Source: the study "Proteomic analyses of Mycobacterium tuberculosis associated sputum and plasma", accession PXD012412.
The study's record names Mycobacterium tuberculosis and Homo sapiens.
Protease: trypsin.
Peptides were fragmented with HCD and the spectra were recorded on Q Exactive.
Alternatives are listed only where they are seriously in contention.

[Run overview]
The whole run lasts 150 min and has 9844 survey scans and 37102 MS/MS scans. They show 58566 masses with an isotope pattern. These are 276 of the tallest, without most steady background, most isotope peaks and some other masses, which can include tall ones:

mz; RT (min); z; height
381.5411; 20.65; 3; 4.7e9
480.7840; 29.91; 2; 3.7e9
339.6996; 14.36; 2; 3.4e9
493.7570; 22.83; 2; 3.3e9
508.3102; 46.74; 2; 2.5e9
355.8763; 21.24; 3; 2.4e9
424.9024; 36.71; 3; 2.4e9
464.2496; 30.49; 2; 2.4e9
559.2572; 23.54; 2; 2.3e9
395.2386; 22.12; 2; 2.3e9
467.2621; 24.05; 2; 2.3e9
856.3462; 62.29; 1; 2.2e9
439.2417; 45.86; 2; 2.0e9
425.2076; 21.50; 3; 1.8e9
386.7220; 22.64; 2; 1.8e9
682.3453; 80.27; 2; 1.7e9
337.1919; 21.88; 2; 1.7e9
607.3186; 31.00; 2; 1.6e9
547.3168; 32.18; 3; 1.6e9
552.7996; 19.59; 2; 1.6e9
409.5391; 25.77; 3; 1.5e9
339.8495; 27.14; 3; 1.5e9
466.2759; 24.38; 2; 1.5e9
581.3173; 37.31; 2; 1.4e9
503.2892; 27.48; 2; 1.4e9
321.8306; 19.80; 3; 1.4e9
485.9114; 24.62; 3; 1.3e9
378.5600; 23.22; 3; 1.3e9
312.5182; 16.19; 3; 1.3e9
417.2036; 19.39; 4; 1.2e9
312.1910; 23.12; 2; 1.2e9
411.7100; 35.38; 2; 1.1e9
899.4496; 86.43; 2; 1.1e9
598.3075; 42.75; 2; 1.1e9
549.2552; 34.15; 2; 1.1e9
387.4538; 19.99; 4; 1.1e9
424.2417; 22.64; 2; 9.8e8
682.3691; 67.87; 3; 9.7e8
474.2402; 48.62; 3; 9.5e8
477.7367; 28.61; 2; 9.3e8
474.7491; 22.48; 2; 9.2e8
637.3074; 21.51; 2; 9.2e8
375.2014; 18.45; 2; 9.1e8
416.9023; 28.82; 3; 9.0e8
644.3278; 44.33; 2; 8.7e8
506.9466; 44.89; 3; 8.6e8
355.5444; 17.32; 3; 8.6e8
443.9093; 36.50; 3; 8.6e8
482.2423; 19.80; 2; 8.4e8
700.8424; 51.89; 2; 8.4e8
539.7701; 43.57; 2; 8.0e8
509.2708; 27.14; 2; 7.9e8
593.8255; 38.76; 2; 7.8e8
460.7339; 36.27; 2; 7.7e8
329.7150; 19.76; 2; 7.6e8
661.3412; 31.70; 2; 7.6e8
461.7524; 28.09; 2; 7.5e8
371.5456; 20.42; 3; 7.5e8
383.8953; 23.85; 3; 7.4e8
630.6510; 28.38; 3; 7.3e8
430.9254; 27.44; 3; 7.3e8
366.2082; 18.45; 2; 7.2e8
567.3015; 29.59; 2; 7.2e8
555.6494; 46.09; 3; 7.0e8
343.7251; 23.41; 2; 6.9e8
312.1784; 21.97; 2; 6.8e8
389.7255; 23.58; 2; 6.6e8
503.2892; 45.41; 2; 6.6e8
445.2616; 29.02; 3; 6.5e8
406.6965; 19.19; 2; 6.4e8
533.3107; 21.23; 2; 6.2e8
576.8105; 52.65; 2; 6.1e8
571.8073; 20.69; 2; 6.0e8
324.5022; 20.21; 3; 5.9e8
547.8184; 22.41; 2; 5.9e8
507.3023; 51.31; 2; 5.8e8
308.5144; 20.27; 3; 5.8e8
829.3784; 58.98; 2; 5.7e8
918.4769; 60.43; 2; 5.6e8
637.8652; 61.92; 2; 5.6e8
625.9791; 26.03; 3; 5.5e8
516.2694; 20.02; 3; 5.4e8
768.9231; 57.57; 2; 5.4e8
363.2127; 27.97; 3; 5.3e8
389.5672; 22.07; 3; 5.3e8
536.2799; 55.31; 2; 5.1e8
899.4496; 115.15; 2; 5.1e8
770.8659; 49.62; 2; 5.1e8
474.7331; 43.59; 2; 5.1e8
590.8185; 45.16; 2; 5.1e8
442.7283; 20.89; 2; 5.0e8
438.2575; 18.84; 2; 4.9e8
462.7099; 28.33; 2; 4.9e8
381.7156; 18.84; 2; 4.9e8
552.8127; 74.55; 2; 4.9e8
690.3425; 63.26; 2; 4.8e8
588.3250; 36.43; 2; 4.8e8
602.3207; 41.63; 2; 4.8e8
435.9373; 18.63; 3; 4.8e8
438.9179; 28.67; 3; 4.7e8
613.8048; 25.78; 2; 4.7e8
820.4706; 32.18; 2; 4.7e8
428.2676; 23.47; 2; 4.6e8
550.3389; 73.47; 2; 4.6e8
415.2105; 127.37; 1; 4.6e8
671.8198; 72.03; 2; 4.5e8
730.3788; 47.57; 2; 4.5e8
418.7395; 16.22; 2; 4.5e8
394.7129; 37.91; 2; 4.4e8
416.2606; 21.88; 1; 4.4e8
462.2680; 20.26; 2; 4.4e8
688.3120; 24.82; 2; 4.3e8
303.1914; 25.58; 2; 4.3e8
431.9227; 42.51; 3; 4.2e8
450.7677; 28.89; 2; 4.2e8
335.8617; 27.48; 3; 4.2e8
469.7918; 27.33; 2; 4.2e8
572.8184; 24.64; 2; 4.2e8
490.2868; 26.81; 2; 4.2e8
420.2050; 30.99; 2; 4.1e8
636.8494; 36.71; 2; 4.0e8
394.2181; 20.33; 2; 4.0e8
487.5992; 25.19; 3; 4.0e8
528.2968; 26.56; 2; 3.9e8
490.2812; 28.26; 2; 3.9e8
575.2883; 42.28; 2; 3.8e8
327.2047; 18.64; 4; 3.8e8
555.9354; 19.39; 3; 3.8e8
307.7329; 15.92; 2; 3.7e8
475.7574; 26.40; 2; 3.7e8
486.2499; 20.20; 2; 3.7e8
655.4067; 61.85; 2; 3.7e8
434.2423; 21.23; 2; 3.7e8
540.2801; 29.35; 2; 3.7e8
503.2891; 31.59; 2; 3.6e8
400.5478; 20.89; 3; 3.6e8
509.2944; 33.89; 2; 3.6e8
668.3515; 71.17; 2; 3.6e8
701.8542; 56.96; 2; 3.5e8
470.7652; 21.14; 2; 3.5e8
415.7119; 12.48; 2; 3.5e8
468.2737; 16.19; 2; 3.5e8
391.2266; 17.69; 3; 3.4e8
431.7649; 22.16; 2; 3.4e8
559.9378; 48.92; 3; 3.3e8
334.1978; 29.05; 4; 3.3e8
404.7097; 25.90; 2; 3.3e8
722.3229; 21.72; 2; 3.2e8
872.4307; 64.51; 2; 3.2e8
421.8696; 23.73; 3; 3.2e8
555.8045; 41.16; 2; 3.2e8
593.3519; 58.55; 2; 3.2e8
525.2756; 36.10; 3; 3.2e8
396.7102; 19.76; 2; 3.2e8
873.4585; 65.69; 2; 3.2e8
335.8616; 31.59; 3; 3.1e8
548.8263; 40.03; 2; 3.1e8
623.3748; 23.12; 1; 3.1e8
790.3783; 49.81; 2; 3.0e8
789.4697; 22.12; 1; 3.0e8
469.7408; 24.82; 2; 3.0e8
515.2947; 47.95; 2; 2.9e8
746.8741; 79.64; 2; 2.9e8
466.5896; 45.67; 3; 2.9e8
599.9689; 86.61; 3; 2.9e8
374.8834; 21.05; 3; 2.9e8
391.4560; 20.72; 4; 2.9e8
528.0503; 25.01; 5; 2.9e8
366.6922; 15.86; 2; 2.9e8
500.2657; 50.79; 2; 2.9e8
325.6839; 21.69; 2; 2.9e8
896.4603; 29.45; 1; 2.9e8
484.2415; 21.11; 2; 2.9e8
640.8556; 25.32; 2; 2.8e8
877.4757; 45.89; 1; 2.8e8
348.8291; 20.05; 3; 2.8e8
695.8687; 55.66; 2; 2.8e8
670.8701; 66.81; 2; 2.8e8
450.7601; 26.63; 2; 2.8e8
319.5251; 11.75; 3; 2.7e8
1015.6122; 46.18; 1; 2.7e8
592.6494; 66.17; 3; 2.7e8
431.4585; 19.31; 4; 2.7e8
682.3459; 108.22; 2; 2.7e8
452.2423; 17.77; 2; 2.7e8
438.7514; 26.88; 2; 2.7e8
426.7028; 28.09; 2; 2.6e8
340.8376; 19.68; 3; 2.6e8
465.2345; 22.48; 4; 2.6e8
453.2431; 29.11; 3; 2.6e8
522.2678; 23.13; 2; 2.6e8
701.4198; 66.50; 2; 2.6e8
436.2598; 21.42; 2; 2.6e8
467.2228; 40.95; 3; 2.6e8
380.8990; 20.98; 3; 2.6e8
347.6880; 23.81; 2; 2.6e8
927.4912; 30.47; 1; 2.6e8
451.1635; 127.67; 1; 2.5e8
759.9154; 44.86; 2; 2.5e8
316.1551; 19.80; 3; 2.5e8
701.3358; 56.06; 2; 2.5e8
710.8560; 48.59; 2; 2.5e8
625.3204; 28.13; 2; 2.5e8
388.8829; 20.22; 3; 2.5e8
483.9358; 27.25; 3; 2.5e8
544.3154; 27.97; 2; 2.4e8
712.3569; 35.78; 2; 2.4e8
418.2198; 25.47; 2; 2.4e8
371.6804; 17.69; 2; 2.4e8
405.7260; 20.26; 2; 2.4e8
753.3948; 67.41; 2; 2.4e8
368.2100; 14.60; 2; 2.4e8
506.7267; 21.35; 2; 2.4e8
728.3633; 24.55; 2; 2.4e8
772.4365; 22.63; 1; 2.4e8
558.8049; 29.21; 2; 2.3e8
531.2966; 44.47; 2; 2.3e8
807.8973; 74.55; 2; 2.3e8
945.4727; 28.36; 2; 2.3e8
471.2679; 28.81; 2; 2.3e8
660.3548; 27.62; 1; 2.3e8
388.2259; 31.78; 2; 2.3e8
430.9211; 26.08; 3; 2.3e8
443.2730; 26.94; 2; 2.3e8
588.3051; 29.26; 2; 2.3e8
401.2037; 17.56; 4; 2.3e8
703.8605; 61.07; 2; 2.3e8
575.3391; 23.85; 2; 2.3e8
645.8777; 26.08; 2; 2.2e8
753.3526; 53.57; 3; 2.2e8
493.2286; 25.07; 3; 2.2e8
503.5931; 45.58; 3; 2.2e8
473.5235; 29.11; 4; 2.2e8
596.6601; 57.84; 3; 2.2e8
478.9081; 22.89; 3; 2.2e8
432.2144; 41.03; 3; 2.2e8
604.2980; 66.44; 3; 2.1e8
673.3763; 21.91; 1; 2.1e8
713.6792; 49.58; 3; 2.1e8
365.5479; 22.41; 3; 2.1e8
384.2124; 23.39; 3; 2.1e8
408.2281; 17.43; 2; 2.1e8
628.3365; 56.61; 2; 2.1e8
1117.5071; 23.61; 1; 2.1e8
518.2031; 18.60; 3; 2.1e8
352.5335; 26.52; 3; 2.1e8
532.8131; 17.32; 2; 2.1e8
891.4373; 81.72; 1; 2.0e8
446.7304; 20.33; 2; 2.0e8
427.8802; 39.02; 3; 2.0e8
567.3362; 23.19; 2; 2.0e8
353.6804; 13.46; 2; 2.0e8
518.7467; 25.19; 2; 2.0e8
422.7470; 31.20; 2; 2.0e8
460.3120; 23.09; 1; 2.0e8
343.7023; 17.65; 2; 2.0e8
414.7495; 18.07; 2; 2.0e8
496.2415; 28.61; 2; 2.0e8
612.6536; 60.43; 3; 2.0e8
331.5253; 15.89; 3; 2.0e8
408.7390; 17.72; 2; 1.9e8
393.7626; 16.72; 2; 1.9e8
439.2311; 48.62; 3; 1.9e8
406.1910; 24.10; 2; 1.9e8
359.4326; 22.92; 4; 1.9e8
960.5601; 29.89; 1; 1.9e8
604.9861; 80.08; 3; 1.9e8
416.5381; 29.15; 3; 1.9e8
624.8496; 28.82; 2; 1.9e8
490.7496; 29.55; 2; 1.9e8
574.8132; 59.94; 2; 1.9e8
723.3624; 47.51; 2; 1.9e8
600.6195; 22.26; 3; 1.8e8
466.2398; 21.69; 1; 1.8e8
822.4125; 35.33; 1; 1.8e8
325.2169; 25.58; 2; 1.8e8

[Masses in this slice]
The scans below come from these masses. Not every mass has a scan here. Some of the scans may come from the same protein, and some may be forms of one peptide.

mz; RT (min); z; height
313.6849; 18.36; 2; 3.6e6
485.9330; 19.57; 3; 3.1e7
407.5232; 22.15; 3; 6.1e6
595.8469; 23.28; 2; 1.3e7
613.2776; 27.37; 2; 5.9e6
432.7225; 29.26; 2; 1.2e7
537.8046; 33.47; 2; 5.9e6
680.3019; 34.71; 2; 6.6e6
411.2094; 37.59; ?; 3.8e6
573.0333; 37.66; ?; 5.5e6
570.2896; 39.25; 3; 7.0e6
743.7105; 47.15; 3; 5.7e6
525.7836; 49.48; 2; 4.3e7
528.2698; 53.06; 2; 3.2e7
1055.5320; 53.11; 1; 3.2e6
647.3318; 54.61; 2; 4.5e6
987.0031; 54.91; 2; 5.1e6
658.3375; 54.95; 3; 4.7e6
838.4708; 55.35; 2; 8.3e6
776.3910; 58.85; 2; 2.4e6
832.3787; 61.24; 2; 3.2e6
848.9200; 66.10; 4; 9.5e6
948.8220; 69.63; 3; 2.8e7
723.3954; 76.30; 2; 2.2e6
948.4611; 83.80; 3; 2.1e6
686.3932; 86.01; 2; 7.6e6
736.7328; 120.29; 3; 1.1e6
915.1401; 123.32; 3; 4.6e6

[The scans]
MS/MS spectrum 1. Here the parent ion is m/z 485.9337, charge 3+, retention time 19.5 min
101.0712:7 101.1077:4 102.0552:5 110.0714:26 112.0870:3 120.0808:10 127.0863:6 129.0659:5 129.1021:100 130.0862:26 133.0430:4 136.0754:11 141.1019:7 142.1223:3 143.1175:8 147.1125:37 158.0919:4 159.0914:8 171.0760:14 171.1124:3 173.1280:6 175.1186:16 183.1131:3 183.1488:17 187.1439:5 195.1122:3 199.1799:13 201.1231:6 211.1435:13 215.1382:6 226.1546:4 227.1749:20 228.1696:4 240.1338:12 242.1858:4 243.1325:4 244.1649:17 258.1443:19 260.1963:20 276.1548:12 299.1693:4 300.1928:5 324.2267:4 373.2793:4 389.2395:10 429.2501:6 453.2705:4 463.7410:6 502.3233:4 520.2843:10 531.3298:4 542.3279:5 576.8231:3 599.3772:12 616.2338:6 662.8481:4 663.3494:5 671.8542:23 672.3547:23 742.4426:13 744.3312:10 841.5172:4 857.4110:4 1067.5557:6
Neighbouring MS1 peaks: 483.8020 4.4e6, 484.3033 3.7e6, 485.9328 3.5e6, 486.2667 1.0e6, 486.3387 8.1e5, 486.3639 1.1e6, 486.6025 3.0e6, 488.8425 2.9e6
Peptide candidates:
- [+42.0106]-QQLERQNKELK | 35%
Peak annotations: 101.0712: immonium Q; 101.1077: immonium K; 102.0552: immonium E; 112.0870: immonium R-NH3; 129.1021: y1-H2O; 130.0862: y1-NH3; 147.1125: y1; 171.0760: b1; 242.1858: y2-H2O; 260.1963: y2; 389.2395: y3; 1067.5557: b8

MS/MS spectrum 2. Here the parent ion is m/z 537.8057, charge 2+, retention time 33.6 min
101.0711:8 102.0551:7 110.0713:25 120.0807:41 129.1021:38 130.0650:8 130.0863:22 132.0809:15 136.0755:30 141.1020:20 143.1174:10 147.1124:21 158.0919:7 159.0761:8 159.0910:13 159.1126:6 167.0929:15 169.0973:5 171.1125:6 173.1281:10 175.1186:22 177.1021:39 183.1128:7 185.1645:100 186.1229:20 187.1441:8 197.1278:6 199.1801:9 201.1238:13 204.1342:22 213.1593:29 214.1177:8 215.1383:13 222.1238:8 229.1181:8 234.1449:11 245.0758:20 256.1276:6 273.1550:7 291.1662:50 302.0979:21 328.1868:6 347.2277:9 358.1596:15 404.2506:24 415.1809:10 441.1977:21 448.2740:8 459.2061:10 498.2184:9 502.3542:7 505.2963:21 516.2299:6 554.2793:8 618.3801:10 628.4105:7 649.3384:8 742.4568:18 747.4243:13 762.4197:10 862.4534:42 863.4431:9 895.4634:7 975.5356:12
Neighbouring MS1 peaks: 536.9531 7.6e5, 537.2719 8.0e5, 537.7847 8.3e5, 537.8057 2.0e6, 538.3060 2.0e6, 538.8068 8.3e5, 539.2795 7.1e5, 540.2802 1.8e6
Peptide candidates: no reliable match

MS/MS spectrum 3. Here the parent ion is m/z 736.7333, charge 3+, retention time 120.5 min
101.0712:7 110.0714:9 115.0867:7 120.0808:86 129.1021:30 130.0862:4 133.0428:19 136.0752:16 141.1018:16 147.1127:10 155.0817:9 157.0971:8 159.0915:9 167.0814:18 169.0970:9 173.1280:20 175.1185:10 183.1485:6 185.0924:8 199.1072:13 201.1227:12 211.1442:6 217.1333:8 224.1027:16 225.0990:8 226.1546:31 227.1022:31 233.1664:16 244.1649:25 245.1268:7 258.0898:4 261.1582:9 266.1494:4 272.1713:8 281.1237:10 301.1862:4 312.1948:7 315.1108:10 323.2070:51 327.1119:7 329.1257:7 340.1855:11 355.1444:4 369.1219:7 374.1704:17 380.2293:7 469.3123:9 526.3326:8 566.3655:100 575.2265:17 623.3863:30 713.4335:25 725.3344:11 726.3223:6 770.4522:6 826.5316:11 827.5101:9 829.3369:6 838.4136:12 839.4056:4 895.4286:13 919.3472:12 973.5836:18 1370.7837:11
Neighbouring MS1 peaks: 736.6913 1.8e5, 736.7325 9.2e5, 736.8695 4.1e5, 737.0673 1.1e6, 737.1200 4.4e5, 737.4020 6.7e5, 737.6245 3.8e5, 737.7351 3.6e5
Peptide candidates:
- C[+57.0215]PAPE[+57.0215]LLGGPSVFLFPPKPK | 55%
- [+57.0215]-C[+57.0215]PAPELLGGPSVFLFPPKPK | 15%
The site of the modification is ambiguous.
Peak annotations (best match): 120.0808: immonium F; 129.1021: y1-H2O; 130.0862: y1-NH3; 133.0428: a1; 147.1127: y1; 226.1546: y2-H2O; 244.1649: y2; 258.0898: b2; 266.1494: internal PAP; 323.2070: internal PPK; 329.1257: b3; 469.3123: y4; 566.3655: y5; 713.4335: y6; 725.3344: b6; 838.4136: b7; 895.4286: b8; 973.5836: y8; 1370.7837: y13

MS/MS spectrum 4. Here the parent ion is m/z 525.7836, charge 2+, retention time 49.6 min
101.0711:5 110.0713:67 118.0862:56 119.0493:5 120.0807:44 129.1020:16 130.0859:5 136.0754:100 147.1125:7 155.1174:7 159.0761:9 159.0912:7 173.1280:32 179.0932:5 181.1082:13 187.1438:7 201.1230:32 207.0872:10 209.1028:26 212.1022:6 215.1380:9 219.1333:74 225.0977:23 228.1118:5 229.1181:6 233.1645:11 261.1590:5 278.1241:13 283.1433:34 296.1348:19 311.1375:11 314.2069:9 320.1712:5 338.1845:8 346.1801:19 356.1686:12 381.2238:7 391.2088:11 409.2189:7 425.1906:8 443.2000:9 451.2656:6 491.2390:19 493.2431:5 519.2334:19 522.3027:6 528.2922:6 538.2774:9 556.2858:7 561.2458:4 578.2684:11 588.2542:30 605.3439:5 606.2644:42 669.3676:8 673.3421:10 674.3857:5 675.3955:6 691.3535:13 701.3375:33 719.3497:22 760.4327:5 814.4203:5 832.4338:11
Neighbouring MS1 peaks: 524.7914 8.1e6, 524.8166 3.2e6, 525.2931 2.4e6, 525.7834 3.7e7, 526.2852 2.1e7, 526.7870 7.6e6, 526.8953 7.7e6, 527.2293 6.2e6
Peptide candidates:
- YFAHSILTV | 99%
Peak annotations: 110.0713: immonium H; 118.0862: y1; 120.0807: immonium F; 136.0754: immonium Y; 181.1082: internal AH-CO; 187.1438: internal LT-CO; 201.1230: y2-H2O; 207.0872: internal HS-H2O; 209.1028: internal AH; 215.1380: internal LT; 219.1333: y2; 225.0977: internal HS; 278.1241: internal AHS-H2O; 283.1433: a2; 296.1348: internal AHS; 311.1375: b2; 314.2069: y3-H2O; 356.1686: internal FAH; 409.2189: internal AHSI; 443.2000: internal FAHS; 451.2656: internal HSIL; 491.2390: a4; 519.2334: b4; 578.2684: a5; 588.2542: b5-H2O; 606.2644: b5; 691.3535: a6; 701.3375: b6-H2O; 719.3497: b6; 814.4203: b7-H2O; 832.4338: b7

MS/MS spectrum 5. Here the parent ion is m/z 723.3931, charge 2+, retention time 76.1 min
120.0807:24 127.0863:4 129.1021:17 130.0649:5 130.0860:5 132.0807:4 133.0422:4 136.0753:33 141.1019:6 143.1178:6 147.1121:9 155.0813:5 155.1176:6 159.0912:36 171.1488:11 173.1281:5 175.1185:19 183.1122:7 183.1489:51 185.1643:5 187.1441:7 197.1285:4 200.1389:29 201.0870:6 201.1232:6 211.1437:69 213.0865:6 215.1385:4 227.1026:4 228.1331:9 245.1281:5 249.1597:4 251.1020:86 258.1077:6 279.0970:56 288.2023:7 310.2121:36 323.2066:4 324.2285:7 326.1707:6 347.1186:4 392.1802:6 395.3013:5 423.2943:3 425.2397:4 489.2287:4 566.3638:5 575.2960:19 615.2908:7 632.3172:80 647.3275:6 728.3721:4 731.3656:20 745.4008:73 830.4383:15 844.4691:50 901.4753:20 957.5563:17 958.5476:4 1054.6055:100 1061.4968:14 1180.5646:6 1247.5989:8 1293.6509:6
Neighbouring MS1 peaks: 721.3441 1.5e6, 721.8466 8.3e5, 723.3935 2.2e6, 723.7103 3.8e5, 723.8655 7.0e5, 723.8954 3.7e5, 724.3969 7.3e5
Peptide candidates:
- DYLPLVLGPTAMR | 99%
Peak annotations: 127.0863: internal GP-CO; 136.0753: immonium Y; 155.0813: internal GP; 175.1185: y1; 183.1489: internal LP-CO; 211.1437: internal LP; 251.1020: a2; 279.0970: b2; 310.2121: internal PLV; 324.2285: internal LPL; 392.1802: b3; 423.2943: internal LPLV; 489.2287: b4; 575.2960: y5; 615.2908: y6-NH3; 632.3172: y6; 728.3721: y7-NH3; 745.4008: y7; 844.4691: y8; 957.5563: y9; 1054.6055: y10

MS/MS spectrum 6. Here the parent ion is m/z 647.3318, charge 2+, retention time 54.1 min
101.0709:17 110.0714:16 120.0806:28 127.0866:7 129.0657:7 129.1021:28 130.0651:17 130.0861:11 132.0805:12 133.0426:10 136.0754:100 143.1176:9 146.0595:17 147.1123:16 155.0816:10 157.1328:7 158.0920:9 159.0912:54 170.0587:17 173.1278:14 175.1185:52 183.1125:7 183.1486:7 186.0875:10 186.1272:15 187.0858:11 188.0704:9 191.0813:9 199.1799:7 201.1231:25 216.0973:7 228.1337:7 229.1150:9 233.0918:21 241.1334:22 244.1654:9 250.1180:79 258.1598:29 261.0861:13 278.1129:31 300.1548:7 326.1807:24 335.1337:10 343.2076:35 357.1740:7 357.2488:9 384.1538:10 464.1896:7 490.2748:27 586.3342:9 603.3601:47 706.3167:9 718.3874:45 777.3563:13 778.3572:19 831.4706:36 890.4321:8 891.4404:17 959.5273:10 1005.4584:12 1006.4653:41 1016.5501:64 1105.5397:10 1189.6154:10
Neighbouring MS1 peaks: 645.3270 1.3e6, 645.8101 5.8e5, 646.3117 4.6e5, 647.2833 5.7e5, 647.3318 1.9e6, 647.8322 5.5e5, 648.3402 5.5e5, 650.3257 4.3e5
Peptide candidates:
- NYGQLDIFPAR | 99%
Peak annotations: 101.0709: immonium Q; 120.0806: immonium F; 136.0754: immonium Y; 158.0920: y1-NH3; 175.1185: y1; 186.0875: internal GQ; 250.1180: a2; 261.0861: b2-NH3; 278.1129: b2; 326.1807: y3-NH3; 335.1337: b3; 343.2076: y3; 357.1740: internal QLD; 490.2748: y4; 586.3342: y5-NH3; 603.3601: y5; 718.3874: y6; 831.4706: y7; 959.5273: y8; 1016.5501: y9
Another precursor seems to contribute: WVDIALEC[+57.0215]ER (2+), giving 464.1896: y3; 706.3167: y5; 777.3563: y6; 890.4321: y7; 1005.4584: y8

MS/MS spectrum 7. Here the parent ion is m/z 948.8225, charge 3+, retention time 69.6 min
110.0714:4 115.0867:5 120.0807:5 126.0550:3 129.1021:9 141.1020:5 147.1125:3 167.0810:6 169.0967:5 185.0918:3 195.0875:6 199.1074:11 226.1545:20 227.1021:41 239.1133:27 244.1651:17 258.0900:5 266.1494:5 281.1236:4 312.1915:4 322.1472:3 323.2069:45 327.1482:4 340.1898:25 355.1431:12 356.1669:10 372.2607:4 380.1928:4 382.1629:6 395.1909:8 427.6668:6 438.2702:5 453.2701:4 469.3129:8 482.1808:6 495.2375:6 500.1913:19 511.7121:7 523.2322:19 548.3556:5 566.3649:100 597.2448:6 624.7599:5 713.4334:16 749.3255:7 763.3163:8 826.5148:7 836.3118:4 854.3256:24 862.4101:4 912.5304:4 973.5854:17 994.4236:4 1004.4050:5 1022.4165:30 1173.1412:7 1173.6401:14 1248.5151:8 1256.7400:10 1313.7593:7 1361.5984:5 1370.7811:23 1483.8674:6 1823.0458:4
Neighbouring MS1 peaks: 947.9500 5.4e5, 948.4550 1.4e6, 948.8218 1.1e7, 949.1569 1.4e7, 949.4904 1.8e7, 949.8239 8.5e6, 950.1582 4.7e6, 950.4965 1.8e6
Peptide candidates:
- THTC[+57.0215]PPC[+57.0215]PAPELLGGPSVFLFPPKPK | 99%
Peak annotations: 110.0714: immonium H; 120.0807: immonium F; 129.1021: y1-H2O; 141.1020: internal PA-CO; 147.1125: y1; 167.0810: internal PS-H2O; 169.0967: internal PA; 185.0918: internal PS; 199.1074: internal PE-CO; 226.1545: y2-H2O; 227.1021: internal PE; 239.1133: b2; 244.1651: y2; 258.0900: internal C[+57.0215]P; 266.1494: internal PAP; 322.1472: b3-H2O; 323.2069: internal PPK; 355.1431: internal C[+57.0215]PP; 372.2607: y3; 395.1909: internal PAPE; 427.6668: b7²⁺; 453.2701: internal PELL; 469.3129: y4; 482.1808: b4-H2O; 500.1913: b4; 511.7121: b9²⁺; 523.2322: internal PPC[+57.0215]PA; 566.3649: y5; 597.2448: b5; 624.7599: b11²⁺; 713.4334: y6; 826.5148: y7; 836.3118: b7-H2O; 854.3256: b7; 973.5854: y8; 994.4236: a9; 1004.4050: b9-H2O; 1022.4165: b9; 1173.1412: y22²⁺; 1173.6401: y22²⁺ 13C; 1248.5151: b11; 1256.7400: y11; 1313.7593: y12; 1361.5984: b12; 1370.7811: y13; 1483.8674: y14; 1823.0458: y17

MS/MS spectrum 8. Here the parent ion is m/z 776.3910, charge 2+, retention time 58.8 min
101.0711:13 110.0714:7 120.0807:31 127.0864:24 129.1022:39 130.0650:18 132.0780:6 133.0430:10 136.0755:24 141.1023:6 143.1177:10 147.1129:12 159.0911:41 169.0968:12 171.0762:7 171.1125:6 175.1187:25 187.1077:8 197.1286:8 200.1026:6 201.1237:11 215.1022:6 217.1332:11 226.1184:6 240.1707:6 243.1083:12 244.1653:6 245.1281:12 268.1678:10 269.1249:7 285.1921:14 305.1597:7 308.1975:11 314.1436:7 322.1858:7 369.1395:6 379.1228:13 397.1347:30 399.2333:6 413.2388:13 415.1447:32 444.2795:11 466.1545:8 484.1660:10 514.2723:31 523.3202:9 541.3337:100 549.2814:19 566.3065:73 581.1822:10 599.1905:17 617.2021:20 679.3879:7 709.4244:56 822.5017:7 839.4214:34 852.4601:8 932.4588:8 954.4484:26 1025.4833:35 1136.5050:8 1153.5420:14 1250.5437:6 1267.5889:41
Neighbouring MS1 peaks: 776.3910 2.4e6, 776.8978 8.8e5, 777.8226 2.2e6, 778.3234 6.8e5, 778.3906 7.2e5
Peptide candidates:
- IK[+43.0058]NQADC[+57.0215]IPFFR | 45%
- [+43.0058]-IKNQADC[+57.0215]IPFFR | 40%
The site of the modification is ambiguous.
Peak annotations (best match): 101.0711: immonium Q; 120.0807: immonium F; 133.0430: immonium C(cam); 175.1187: y1; 268.1678: b2-NH3; 285.1921: b2; 305.1597: y2-NH3; 314.1436: internal NQA; 322.1858: y2; 399.2333: b3; 549.2814: y4-NH3; 566.3065: y4; 679.3879: y5; 839.4214: y6; 954.4484: y7; 1025.4833: y8; 1136.5050: y9-NH3; 1153.5420: y9; 1267.5889: y10

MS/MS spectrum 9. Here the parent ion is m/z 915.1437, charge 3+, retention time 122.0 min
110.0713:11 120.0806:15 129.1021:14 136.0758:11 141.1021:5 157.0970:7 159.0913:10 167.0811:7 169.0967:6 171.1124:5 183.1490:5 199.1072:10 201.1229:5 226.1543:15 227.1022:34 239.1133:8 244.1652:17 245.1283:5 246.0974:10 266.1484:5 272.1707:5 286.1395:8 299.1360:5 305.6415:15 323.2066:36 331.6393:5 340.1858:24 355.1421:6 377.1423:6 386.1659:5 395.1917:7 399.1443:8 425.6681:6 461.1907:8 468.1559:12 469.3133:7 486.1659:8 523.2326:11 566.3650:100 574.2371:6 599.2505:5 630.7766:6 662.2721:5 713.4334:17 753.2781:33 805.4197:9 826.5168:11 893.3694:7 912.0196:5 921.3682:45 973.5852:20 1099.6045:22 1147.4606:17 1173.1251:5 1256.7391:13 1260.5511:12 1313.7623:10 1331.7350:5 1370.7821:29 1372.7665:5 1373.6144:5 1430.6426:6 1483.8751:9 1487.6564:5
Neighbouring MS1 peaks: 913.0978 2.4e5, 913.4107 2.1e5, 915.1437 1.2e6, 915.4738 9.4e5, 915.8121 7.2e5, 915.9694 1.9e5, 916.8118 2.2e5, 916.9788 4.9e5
Compared with scan 7, this peptide measures about 101.04 Da lighter. Recurring here: that scan's y6, y7, y8, y11, y12, y13, y14 and y22²⁺. Moved by the same mass, divided by the ion's charge: that scan's b4 to 399.1443 (b3 here), b7 to 753.2781 (b6 here), b7²⁺ to 377.1423 (b6²⁺ here), b9 to 921.3682 (b8 here), b9²⁺ to 461.1907 (b8²⁺ here).
Peptide candidates:
- HTC[+57.0215]PPC[+57.0215]PAPELLGGPSVFLFPPKPK | 99%
Peak annotations: 110.0713: immonium H; 120.0806: immonium F; 129.1021: y1-H2O; 141.1021: internal PA-CO; 169.0967: internal PA; 171.1124: internal LG; 199.1072: internal PE-CO; 226.1543: y2-H2O; 227.1022: internal PE; 239.1133: b2; 244.1652: y2; 245.1283: internal FP; 266.1484: internal PAP; 299.1360: internal GGPS; 323.2066: internal PPK; 340.1858: internal PEL; 355.1421: internal C[+57.0215]PP; 377.1423: b6²⁺; 395.1917: internal PAPE; 399.1443: b3; 425.6681: b7²⁺; 461.1907: b8²⁺; 469.3133: y4; 523.2326: internal PPC[+57.0215]PA; 566.3650: y5; 574.2371: b10²⁺; 630.7766: b11²⁺; 713.4334: y6; 753.2781: b6; 826.5168: y7; 893.3694: a8; 912.0196: y17²⁺; 921.3682: b8; 973.5852: y8; 1147.4606: b10; 1173.1251: y22²⁺; 1256.7391: y11; 1260.5511: b11; 1313.7623: y12; 1370.7821: y13; 1373.6144: b12; 1430.6426: b13; 1483.8751: y14; 1487.6564: b14

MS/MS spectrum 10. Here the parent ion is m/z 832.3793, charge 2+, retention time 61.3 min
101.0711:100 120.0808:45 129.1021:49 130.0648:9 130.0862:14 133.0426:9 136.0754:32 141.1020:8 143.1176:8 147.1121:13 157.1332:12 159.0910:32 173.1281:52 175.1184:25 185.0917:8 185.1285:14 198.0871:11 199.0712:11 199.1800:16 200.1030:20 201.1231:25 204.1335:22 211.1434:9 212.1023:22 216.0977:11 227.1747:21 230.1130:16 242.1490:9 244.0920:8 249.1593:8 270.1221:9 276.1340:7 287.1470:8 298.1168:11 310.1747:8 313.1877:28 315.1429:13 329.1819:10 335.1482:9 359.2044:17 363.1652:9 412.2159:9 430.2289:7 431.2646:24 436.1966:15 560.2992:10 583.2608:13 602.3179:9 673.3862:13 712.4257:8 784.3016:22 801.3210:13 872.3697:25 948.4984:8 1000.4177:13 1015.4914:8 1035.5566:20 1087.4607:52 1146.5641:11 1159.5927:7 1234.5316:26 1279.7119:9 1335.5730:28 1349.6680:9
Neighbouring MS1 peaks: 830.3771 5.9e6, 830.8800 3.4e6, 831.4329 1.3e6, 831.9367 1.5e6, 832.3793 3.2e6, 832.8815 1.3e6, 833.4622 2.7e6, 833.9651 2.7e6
Peptide candidates:
- SLQTFSQAW[+31.9898]FTC[+57.0215]R | 90%
Peak annotations: 101.0711: immonium Q; 120.0808: immonium F; 133.0426: immonium C(cam); 159.0910: immonium W; 173.1281: a2; 175.1184: y1; 201.1231: b2; 329.1819: b3; 335.1482: y2; 363.1652: internal FSQ; 412.2159: b4-H2O; 430.2289: b4; 436.1966: y3; 583.2608: y4; 784.3016: y5-NH3; 872.3697: y6; 1000.4177: y7; 1087.4607: y8; 1234.5316: y9; 1335.5730: y10

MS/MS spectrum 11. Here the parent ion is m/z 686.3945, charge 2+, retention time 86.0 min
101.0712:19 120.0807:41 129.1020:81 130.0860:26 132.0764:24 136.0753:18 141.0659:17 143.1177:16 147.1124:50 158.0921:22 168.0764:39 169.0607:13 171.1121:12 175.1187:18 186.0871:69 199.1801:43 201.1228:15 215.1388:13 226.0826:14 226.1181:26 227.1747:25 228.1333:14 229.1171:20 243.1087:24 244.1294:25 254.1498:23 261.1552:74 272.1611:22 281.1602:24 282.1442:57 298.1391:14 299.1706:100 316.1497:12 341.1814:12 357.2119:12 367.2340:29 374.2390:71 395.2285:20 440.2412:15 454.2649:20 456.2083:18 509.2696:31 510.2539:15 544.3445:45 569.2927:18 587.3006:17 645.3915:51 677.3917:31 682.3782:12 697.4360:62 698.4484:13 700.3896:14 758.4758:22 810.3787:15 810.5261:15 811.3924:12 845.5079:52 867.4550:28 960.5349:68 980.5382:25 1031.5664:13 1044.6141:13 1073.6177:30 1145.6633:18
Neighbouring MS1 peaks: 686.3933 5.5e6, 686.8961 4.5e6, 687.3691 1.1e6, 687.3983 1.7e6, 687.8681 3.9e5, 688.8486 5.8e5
Peptide candidates: unknown

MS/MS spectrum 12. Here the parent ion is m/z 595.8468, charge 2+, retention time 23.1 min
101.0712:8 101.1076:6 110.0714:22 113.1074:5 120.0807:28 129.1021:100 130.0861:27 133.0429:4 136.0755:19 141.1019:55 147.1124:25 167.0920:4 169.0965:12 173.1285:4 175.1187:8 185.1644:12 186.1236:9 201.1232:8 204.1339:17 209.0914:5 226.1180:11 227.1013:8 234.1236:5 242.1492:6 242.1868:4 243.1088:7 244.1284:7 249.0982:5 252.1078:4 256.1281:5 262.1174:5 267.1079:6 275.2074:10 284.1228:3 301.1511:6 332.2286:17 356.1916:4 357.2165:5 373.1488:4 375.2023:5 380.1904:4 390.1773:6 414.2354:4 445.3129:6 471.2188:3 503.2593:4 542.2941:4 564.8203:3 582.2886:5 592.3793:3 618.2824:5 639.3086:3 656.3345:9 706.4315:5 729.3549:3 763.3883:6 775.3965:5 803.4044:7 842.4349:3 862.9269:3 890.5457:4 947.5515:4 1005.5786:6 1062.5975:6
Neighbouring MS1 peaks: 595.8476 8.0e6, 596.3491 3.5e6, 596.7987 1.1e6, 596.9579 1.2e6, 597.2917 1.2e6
Peptide candidates:
- KDLQNFLK[+57.0215]K | 65%
Peak annotations: 101.0712: immonium Q; 101.1076: a1; 120.0807: immonium F; 129.1021: y1-H2O; 130.0861: y1-NH3; 147.1124: y1; 226.1180: b2-H2O; 227.1013: b2-NH3; 244.1284: b2; 332.2286: y2; 356.1916: internal LQN; 357.2165: b3; 375.2023: internal NFL; 390.1773: internal QNF; 445.3129: y3; 471.2188: internal DLQN; 503.2593: internal LQNF; 582.2886: b5-NH3; 592.3793: y4; 706.4315: y5; 729.3549: b6-NH3; 842.4349: b7-NH3; 947.5515: y7; 1062.5975: y8

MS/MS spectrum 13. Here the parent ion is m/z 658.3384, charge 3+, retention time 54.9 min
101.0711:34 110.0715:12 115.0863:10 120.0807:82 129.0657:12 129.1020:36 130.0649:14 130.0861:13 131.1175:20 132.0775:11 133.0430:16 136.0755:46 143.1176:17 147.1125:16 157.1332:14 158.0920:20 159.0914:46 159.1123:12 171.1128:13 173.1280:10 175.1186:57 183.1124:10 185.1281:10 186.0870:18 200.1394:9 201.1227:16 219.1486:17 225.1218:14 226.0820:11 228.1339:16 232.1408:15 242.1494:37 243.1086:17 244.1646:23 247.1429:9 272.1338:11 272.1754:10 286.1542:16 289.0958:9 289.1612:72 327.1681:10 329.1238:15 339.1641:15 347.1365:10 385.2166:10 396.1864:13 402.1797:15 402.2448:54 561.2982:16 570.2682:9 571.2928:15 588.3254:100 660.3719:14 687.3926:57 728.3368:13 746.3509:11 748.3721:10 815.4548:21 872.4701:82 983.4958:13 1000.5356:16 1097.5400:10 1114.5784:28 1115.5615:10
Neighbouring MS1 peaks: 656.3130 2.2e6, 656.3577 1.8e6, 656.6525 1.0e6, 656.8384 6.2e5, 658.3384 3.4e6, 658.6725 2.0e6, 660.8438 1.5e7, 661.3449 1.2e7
Peptide candidates:
- IQC[+57.0215]SVSALNQGQVWIGGR | 99%
Peak annotations: 101.0711: immonium Q; 133.0430: immonium C(cam); 143.1176: internal IG-CO; 157.1332: internal AL-CO; 158.0920: y1-NH3; 159.0914: immonium W; 171.1128: internal IG; 175.1186: y1; 185.1281: internal AL; 186.0870: internal QG; 200.1394: internal LN-CO; 225.1218: b2-NH3; 228.1339: internal LN; 232.1408: y2; 242.1494: b2; 243.1086: internal NQ; 272.1338: y3-NH3; 286.1542: y5-NH3²⁺; 289.0958: internal QC[+57.0215]; 289.1612: y3; 347.1365: internal C[+57.0215]SV; 385.2166: y4-NH3; 402.1797: b3; 402.2448: y4; 570.2682: b5-H2O; 571.2928: y5-NH3; 588.3254: y5; 687.3926: y6; 728.3368: b7-H2O; 746.3509: b7; 815.4548: y7; 872.4701: y8; 983.4958: y9-NH3; 1000.5356: y9; 1097.5400: y10-NH3; 1114.5784: y10

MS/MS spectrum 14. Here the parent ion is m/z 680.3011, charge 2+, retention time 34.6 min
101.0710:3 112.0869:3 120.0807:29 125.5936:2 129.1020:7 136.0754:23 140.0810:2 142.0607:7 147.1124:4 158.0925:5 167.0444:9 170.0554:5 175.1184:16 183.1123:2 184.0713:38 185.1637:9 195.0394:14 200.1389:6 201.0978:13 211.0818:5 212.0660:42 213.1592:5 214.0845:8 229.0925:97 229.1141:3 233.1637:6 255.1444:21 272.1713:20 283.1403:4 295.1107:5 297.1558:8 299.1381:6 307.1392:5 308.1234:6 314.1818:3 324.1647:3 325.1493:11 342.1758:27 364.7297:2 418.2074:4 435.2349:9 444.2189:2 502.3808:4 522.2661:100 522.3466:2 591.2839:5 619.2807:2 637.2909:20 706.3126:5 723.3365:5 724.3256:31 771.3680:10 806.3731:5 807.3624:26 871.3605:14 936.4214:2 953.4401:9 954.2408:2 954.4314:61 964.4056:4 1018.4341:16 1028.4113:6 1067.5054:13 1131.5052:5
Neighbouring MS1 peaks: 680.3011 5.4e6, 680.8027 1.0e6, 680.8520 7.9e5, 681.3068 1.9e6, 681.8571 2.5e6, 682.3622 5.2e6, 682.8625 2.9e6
Peptide candidates:
- NNIFM[+15.9949]SN[+0.9840]SYPR | 99%
Peak annotations: 112.0869: immonium R-NH3; 120.0807: immonium F; 136.0754: immonium Y; 158.0925: y1-NH3; 175.1184: y1; 201.0978: a2; 211.0818: b2-H2O; 212.0660: b2-NH3; 229.0925: b2; 255.1444: y2-NH3; 272.1713: y2; 295.1107: internal FM[+15.9949]; 314.1818: a3; 324.1647: b3-H2O; 325.1493: b3-NH3; 342.1758: b3; 418.2074: y3-NH3; 435.2349: y3; 522.2661: y4; 619.2807: y5-H2O; 637.2909: y5; 706.3126: y6-H2O; 724.3256: y6; 807.3624: y7-CH4SO; 871.3605: y7; 954.4314: y8-CH4SO; 1018.4341: y8; 1131.5052: y9

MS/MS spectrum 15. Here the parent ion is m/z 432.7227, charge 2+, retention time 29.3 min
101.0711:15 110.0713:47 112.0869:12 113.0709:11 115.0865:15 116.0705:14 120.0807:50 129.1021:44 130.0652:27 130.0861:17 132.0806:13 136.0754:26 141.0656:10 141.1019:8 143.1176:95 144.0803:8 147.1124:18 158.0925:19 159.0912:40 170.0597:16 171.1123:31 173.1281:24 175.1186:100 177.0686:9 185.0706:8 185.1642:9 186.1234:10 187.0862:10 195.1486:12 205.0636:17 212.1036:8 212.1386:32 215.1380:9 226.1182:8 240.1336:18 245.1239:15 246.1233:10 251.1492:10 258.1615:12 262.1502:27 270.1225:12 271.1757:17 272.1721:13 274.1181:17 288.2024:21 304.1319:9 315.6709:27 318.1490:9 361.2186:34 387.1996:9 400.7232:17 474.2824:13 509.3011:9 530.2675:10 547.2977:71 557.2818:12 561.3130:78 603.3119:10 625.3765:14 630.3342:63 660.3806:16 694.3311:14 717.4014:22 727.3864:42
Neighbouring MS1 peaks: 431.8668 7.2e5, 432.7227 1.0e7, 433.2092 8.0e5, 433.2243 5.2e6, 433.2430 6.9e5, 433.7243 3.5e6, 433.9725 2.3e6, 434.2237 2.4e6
Peptide candidates:
- M[+15.9949]GVSWIR | 99%
Peak annotations: 112.0869: immonium R-NH3; 141.0656: b2-CH4SO; 158.0925: y1-NH3; 159.0912: immonium W; 175.1186: y1; 177.0686: a2; 205.0636: b2; 240.1336: b3-CH4SO; 271.1757: y2-NH3; 288.2024: y2; 304.1319: b3; 387.1996: internal SWI; 400.7232: precursor-CH4SO²⁺; 474.2824: y3; 561.3130: y4; 660.3806: y5; 717.4014: y6

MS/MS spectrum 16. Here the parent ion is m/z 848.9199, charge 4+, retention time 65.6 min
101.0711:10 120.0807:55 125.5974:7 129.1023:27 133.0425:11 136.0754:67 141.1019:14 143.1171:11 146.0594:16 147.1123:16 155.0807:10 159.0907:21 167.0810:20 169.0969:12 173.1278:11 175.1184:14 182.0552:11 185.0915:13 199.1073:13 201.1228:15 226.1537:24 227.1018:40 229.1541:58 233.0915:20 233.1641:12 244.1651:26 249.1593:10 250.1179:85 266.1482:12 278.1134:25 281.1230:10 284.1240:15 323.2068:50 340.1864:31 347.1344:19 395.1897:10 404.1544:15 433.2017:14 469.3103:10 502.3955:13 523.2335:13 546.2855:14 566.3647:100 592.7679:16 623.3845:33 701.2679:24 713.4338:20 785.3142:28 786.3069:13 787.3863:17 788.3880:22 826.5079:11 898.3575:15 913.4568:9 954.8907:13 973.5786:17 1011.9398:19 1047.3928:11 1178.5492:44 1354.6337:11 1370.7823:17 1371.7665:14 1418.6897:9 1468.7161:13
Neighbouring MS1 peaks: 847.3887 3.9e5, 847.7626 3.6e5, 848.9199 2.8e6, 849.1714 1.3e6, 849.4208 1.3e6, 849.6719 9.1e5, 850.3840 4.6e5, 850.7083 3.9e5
Peptide candidates:
- SC[+57.0215]DK[+58.0055]THTC[+57.0215]PPC[+57.0215]PAPELLGGPSVFLFPPKPK | 30%
Peak annotations: 120.0807: immonium F; 129.1023: y1-H2O; 133.0425: immonium C(cam); 147.1123: y1; 226.1537: y2-H2O; 244.1651: y2; 266.1482: internal PAP; 323.2068: internal PPK; 340.1864: internal PEL; 395.1897: internal PAPE; 469.3103: y4; 523.2335: internal PPC[+57.0215]PA; 566.3647: y5; 713.4338: y6; 826.5079: y7; 973.5786: y8; 1011.9398: b17²⁺; 1370.7823: y13

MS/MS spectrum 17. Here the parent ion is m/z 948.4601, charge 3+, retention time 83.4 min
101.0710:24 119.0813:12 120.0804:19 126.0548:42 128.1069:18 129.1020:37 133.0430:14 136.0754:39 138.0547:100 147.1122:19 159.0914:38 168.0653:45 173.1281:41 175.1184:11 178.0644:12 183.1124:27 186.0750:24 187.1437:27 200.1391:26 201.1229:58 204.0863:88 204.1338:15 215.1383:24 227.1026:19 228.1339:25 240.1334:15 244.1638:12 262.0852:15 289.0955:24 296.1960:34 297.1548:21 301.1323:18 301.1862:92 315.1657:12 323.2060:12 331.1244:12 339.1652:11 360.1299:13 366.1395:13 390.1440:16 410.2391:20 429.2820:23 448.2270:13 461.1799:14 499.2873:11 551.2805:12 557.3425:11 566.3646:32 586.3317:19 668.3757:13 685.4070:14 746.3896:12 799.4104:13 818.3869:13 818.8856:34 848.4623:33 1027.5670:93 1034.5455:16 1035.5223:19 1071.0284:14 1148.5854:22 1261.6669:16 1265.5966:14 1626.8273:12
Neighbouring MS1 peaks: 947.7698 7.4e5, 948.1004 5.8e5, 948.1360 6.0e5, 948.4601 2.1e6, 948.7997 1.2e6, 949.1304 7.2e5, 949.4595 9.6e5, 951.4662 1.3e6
Peptide candidates:
- VTITC[+57.0215]QASQDISN[+0.9840]YLNWYQQKPGK | 75%
- VTITC[+57.0215]QASQ[+0.9840]DISNYLNWYQQKPGK | 10%
The site of the modification is ambiguous.
Peak annotations (best match): 101.0710: immonium Q; 129.1020: y1-H2O; 133.0430: immonium C(cam); 136.0754: immonium Y; 147.1122: y1; 159.0914: immonium W; 173.1281: a2; 183.1124: b2-H2O; 201.1229: b2; 204.1338: y2; 296.1960: b3-H2O; 301.1862: y3; 331.1244: internal SQD; 390.1440: internal TC[+57.0215]Q; 429.2820: y4; 461.1799: internal TC[+57.0215]QA; 557.3425: y5; 668.3757: y6-NH3; 685.4070: y6; 848.4623: y7; 1034.5455: y8; 1071.0284: y18²⁺; 1148.5854: y9; 1261.6669: y10; 1265.5966: y21²⁺

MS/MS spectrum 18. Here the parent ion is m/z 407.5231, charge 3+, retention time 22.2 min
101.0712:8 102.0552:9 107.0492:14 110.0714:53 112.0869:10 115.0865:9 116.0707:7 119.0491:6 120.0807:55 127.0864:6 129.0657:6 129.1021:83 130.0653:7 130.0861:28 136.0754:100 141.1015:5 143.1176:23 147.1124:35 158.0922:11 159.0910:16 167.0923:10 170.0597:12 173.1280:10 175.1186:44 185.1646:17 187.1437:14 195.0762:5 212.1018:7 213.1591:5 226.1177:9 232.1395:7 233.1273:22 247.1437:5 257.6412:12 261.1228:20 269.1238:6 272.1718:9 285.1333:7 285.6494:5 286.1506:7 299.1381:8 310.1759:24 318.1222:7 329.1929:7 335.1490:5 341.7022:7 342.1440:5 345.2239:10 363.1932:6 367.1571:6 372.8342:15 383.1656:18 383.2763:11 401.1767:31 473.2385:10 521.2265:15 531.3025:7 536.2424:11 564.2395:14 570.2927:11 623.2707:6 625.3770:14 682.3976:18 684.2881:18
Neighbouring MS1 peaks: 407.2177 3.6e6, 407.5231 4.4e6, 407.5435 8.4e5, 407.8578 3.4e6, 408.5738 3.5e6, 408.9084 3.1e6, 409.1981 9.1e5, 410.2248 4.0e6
Peptide candidates:
- ERDYSPYYK | 99%
Peak annotations: 102.0552: a1; 112.0869: immonium R-NH3; 129.1021: y1-H2O; 130.0861: y1-NH3; 136.0754: immonium Y; 147.1124: y1; 269.1238: b2-NH3; 285.6494: y4²⁺; 286.1506: b2; 310.1759: y2; 383.1656: b3-H2O; 401.1767: b3; 473.2385: y3; 536.2424: a4; 564.2395: b4; 570.2927: y4

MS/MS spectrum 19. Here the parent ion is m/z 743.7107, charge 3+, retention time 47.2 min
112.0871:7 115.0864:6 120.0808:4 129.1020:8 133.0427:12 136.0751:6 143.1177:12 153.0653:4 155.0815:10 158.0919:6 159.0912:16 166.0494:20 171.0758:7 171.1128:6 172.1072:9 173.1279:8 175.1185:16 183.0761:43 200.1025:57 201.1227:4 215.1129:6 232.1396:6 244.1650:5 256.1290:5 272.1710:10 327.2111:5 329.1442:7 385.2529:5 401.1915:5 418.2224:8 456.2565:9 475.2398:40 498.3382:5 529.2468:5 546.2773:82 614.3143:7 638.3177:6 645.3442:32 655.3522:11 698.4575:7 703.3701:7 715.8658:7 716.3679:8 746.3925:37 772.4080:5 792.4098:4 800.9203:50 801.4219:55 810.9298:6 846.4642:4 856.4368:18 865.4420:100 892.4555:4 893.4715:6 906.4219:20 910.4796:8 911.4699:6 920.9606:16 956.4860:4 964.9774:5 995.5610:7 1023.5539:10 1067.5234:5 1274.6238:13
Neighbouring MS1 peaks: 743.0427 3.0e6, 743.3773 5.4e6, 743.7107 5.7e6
Peptide candidates: none found

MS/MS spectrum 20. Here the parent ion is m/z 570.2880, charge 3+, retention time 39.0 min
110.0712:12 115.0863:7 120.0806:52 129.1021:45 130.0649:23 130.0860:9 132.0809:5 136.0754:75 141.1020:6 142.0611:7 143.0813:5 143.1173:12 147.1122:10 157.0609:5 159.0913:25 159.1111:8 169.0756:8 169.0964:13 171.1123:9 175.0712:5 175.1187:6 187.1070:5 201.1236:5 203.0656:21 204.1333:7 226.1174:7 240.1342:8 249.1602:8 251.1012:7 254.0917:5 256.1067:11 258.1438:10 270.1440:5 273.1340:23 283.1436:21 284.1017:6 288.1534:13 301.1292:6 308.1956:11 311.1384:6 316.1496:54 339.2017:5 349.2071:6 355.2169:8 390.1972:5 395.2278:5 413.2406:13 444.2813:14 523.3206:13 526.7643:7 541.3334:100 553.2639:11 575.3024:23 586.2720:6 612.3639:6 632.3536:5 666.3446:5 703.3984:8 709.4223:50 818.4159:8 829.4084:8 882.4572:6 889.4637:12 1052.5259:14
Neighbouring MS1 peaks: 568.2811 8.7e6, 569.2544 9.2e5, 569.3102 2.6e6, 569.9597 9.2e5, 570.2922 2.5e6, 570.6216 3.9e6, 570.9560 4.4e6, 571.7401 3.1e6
Peptide candidates:
- NWGLSVYADKPETTK | 99%
Peak annotations: 129.1021: y1-H2O; 130.0860: y1-NH3; 136.0754: immonium Y; 147.1122: y1; 159.0913: immonium W; 240.1342: internal GLS-H2O; 258.1438: internal GLS; 273.1340: a2; 284.1017: b2-NH3; 288.1534: y5²⁺; 301.1292: b2; 349.2071: y3; 526.7643: y9²⁺; 575.3024: y5; 703.3984: y6; 818.4159: y7; 889.4637: y8; 1052.5259: y9

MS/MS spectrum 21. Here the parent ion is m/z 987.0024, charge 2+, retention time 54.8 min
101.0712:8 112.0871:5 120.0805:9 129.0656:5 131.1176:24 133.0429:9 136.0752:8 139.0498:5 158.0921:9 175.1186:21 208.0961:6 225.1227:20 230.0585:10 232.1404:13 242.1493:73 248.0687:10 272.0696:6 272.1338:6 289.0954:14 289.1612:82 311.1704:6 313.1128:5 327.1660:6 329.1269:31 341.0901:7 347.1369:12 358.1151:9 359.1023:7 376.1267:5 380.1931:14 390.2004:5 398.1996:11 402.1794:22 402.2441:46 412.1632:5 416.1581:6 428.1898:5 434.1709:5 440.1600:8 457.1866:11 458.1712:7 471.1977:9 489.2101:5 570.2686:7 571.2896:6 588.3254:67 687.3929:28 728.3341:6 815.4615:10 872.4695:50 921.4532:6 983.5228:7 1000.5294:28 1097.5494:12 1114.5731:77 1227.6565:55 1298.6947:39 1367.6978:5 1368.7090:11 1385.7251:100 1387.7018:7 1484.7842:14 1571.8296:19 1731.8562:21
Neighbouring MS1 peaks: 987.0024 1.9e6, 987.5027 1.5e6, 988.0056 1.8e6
The same neutral mass as scan 13, at another charge and at about the same time. The peaks in common include scan 13's y2, y3, y4, y5, y6, y8, y9 and y10.
Peptide candidates:
- IQC[+57.0215]SVSALNQGQVWIGGR | 99%
Peak annotations: 101.0712: immonium Q; 112.0871: immonium R-NH3; 133.0429: immonium C(cam); 158.0921: y1-NH3; 175.1186: y1; 225.1227: b2-NH3; 230.0585: internal C[+57.0215]S-H2O; 232.1404: y2; 242.1493: b2; 248.0687: internal C[+57.0215]S; 272.1338: y3-NH3; 289.0954: internal QC[+57.0215]; 289.1612: y3; 329.1269: internal C[+57.0215]SV-H2O; 347.1369: internal C[+57.0215]SV; 358.1151: internal QC[+57.0215]S-H2O; 376.1267: internal QC[+57.0215]S; 402.1794: b3; 402.2441: y4; 428.1898: internal NQGQ; 434.1709: internal C[+57.0215]SVS; 471.1977: b4-H2O; 489.2101: b4; 570.2686: b5-H2O; 588.3254: y5; 687.3929: y6; 728.3341: b7-H2O; 872.4695: y8; 921.4532: y17-H2O²⁺; 1000.5294: y9; 1097.5494: y10-NH3; 1114.5731: y10; 1227.6565: y11; 1298.6947: y12; 1368.7090: y13-NH3; 1385.7251: y13; 1484.7842: y14; 1571.8296: y15; 1731.8562: y16

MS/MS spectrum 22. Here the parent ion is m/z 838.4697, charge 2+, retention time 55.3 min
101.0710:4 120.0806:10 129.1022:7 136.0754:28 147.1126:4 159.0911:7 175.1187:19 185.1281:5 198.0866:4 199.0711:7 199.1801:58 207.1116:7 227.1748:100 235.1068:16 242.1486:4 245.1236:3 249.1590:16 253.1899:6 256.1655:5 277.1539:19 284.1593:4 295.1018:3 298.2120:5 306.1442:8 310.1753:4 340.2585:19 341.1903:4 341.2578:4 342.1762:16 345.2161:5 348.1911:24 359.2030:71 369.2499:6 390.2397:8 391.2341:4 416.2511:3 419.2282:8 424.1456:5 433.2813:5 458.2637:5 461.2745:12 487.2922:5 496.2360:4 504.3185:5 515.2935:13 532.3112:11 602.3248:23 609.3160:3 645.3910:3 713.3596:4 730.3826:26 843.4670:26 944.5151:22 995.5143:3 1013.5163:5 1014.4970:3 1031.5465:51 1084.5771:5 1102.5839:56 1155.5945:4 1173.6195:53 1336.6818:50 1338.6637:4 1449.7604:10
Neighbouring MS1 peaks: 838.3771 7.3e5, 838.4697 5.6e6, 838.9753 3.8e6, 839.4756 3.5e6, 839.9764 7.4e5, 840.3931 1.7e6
Peptide candidates:
- LLIYAASTLQSGVPSR | 99%
Peak annotations: 101.0710: immonium Q; 136.0754: immonium Y; 175.1187: y1; 199.1801: a2; 207.1116: internal YA-CO; 227.1748: b2; 235.1068: internal YA; 242.1486: internal LQ; 245.1236: y2-NH3; 249.1590: internal IY-CO; 277.1539: internal IY; 284.1593: internal VPS; 306.1442: internal YAA; 340.2585: b3; 341.1903: y3-H2O; 342.1762: y3-NH3; 348.1911: internal IYA; 359.2030: y3; 390.2397: internal LIY; 419.2282: internal IYAA; 461.2745: internal LIYA; 515.2935: y5; 602.3248: y6; 645.3910: b6; 713.3596: y7-NH3; 730.3826: y7; 843.4670: y8; 944.5151: y9; 1031.5465: y10; 1084.5771: y11-H2O; 1102.5839: y11; 1173.6195: y12; 1336.6818: y13; 1449.7604: y14

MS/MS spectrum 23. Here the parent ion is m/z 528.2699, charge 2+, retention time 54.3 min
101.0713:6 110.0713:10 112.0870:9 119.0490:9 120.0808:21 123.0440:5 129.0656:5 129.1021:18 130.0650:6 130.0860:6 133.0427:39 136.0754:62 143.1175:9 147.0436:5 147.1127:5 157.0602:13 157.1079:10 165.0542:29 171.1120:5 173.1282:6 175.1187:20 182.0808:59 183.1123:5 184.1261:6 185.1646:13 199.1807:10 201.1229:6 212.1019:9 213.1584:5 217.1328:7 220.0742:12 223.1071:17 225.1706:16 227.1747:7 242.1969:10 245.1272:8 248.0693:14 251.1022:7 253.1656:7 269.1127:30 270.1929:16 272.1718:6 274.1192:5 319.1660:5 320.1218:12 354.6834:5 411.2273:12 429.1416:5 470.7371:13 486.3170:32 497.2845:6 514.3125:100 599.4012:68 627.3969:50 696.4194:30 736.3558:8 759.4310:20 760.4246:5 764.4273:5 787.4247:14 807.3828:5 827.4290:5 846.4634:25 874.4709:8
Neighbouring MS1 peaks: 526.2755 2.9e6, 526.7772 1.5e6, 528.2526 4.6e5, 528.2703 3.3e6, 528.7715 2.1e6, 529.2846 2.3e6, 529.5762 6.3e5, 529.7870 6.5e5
Peptide candidates:
- RLPFIC[+57.0215]SY | 99%
Peak annotations: 112.0870: immonium R-NH3; 120.0808: immonium F; 133.0427: immonium C(cam); 136.0754: immonium Y; 182.0808: y1; 242.1969: a2; 251.1022: y2-H2O; 253.1656: b2-NH3; 269.1127: y2; 270.1929: b2; 429.1416: y3; 486.3170: a4; 497.2845: b4-NH3; 514.3125: b4; 599.4012: a5; 627.3969: b5; 759.4310: a6; 787.4247: b6

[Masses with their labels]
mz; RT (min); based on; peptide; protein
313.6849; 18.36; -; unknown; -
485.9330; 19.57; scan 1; [+42.0106]-QQLERQNKELK (only a guess); MYH9 (or a close relative), if the peptide is right
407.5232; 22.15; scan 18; ERDYSPYYK; KRT13 (or a close relative), a contaminant
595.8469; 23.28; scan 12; KDLQNFLK[+57.0215]K (uncertain); S100A9, if the peptide is right
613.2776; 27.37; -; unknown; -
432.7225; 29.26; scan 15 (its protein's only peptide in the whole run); M[+15.9949]GVSWIR; IGHV2-26 (rests on one peptide)
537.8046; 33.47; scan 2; unknown; -
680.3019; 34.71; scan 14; NNIFM[+15.9949]SN[+0.9840]SYPR; MPO
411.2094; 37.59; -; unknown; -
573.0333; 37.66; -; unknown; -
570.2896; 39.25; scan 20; NWGLSVYADKPETTK; ORM1
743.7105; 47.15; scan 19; unknown; -
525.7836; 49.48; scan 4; YFAHSILTV; IGHM (or a close relative)
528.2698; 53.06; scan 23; RLPFIC[+57.0215]SY; PRG2
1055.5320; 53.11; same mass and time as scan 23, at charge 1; RLPFIC[+57.0215]SY; PRG2
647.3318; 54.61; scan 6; NYGQLDIFPAR; MUC1
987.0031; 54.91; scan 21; IQC[+57.0215]SVSALNQGQVWIGGR; PRG2
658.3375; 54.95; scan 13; IQC[+57.0215]SVSALNQGQVWIGGR; PRG2
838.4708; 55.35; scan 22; LLIYAASTLQSGVPSR; IGKV1-27 (or a close relative)
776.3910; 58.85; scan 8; IK[+43.0058]NQADC[+57.0215]IPFFR (site uncertain); MPO
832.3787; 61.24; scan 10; SLQTFSQAW[+31.9898]FTC[+57.0215]R; PRG2
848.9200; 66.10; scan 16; SC[+57.0215]DK[+58.0055]THTC[+57.0215]PPC[+57.0215]PAPELLGGPSVFLFPPKPK (only a guess); Immunoglobulin gamma-1 heavy chain (P0DOX5) (or a close relative), if the peptide is right
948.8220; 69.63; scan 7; THTC[+57.0215]PPC[+57.0215]PAPELLGGPSVFLFPPKPK; Immunoglobulin gamma-1 heavy chain (P0DOX5) (or a close relative)
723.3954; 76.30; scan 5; DYLPLVLGPTAMR; MPO
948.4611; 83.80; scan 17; VTITC[+57.0215]QASQDISN[+0.9840]YLNWYQQKPGK (site uncertain); IGKV1-33
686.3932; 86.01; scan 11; unknown; -
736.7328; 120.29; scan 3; C[+57.0215]PAPE[+57.0215]LLGGPSVFLFPPKPK (uncertain); Immunoglobulin gamma-1 heavy chain (P0DOX5) (or a close relative), if the peptide is right
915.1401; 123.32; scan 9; HTC[+57.0215]PPC[+57.0215]PAPELLGGPSVFLFPPKPK; Immunoglobulin gamma-1 heavy chain (P0DOX5) (or a close relative)

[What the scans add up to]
- Scans 5, 8 and 14: 3 peptides of Myeloperoxidase (MPO, P05164). These scans cover residues 303-314, 461-473 and 715-725 of its 745 residues.
- Scans 7 and 9: 2 peptides of Immunoglobulin gamma-1 heavy chain (P0DOX5). These scans cover residues 225-250 of its 449 residues. Each could also come from a close relative. Scans 3 and 16 may belong here too.
- Scans 10, 13, 21 and 23: 3 peptides of Bone marrow proteoglycan (PRG2, P13727). These scans cover residues 114-126, 145-162 and 215-222 of its 222 residues.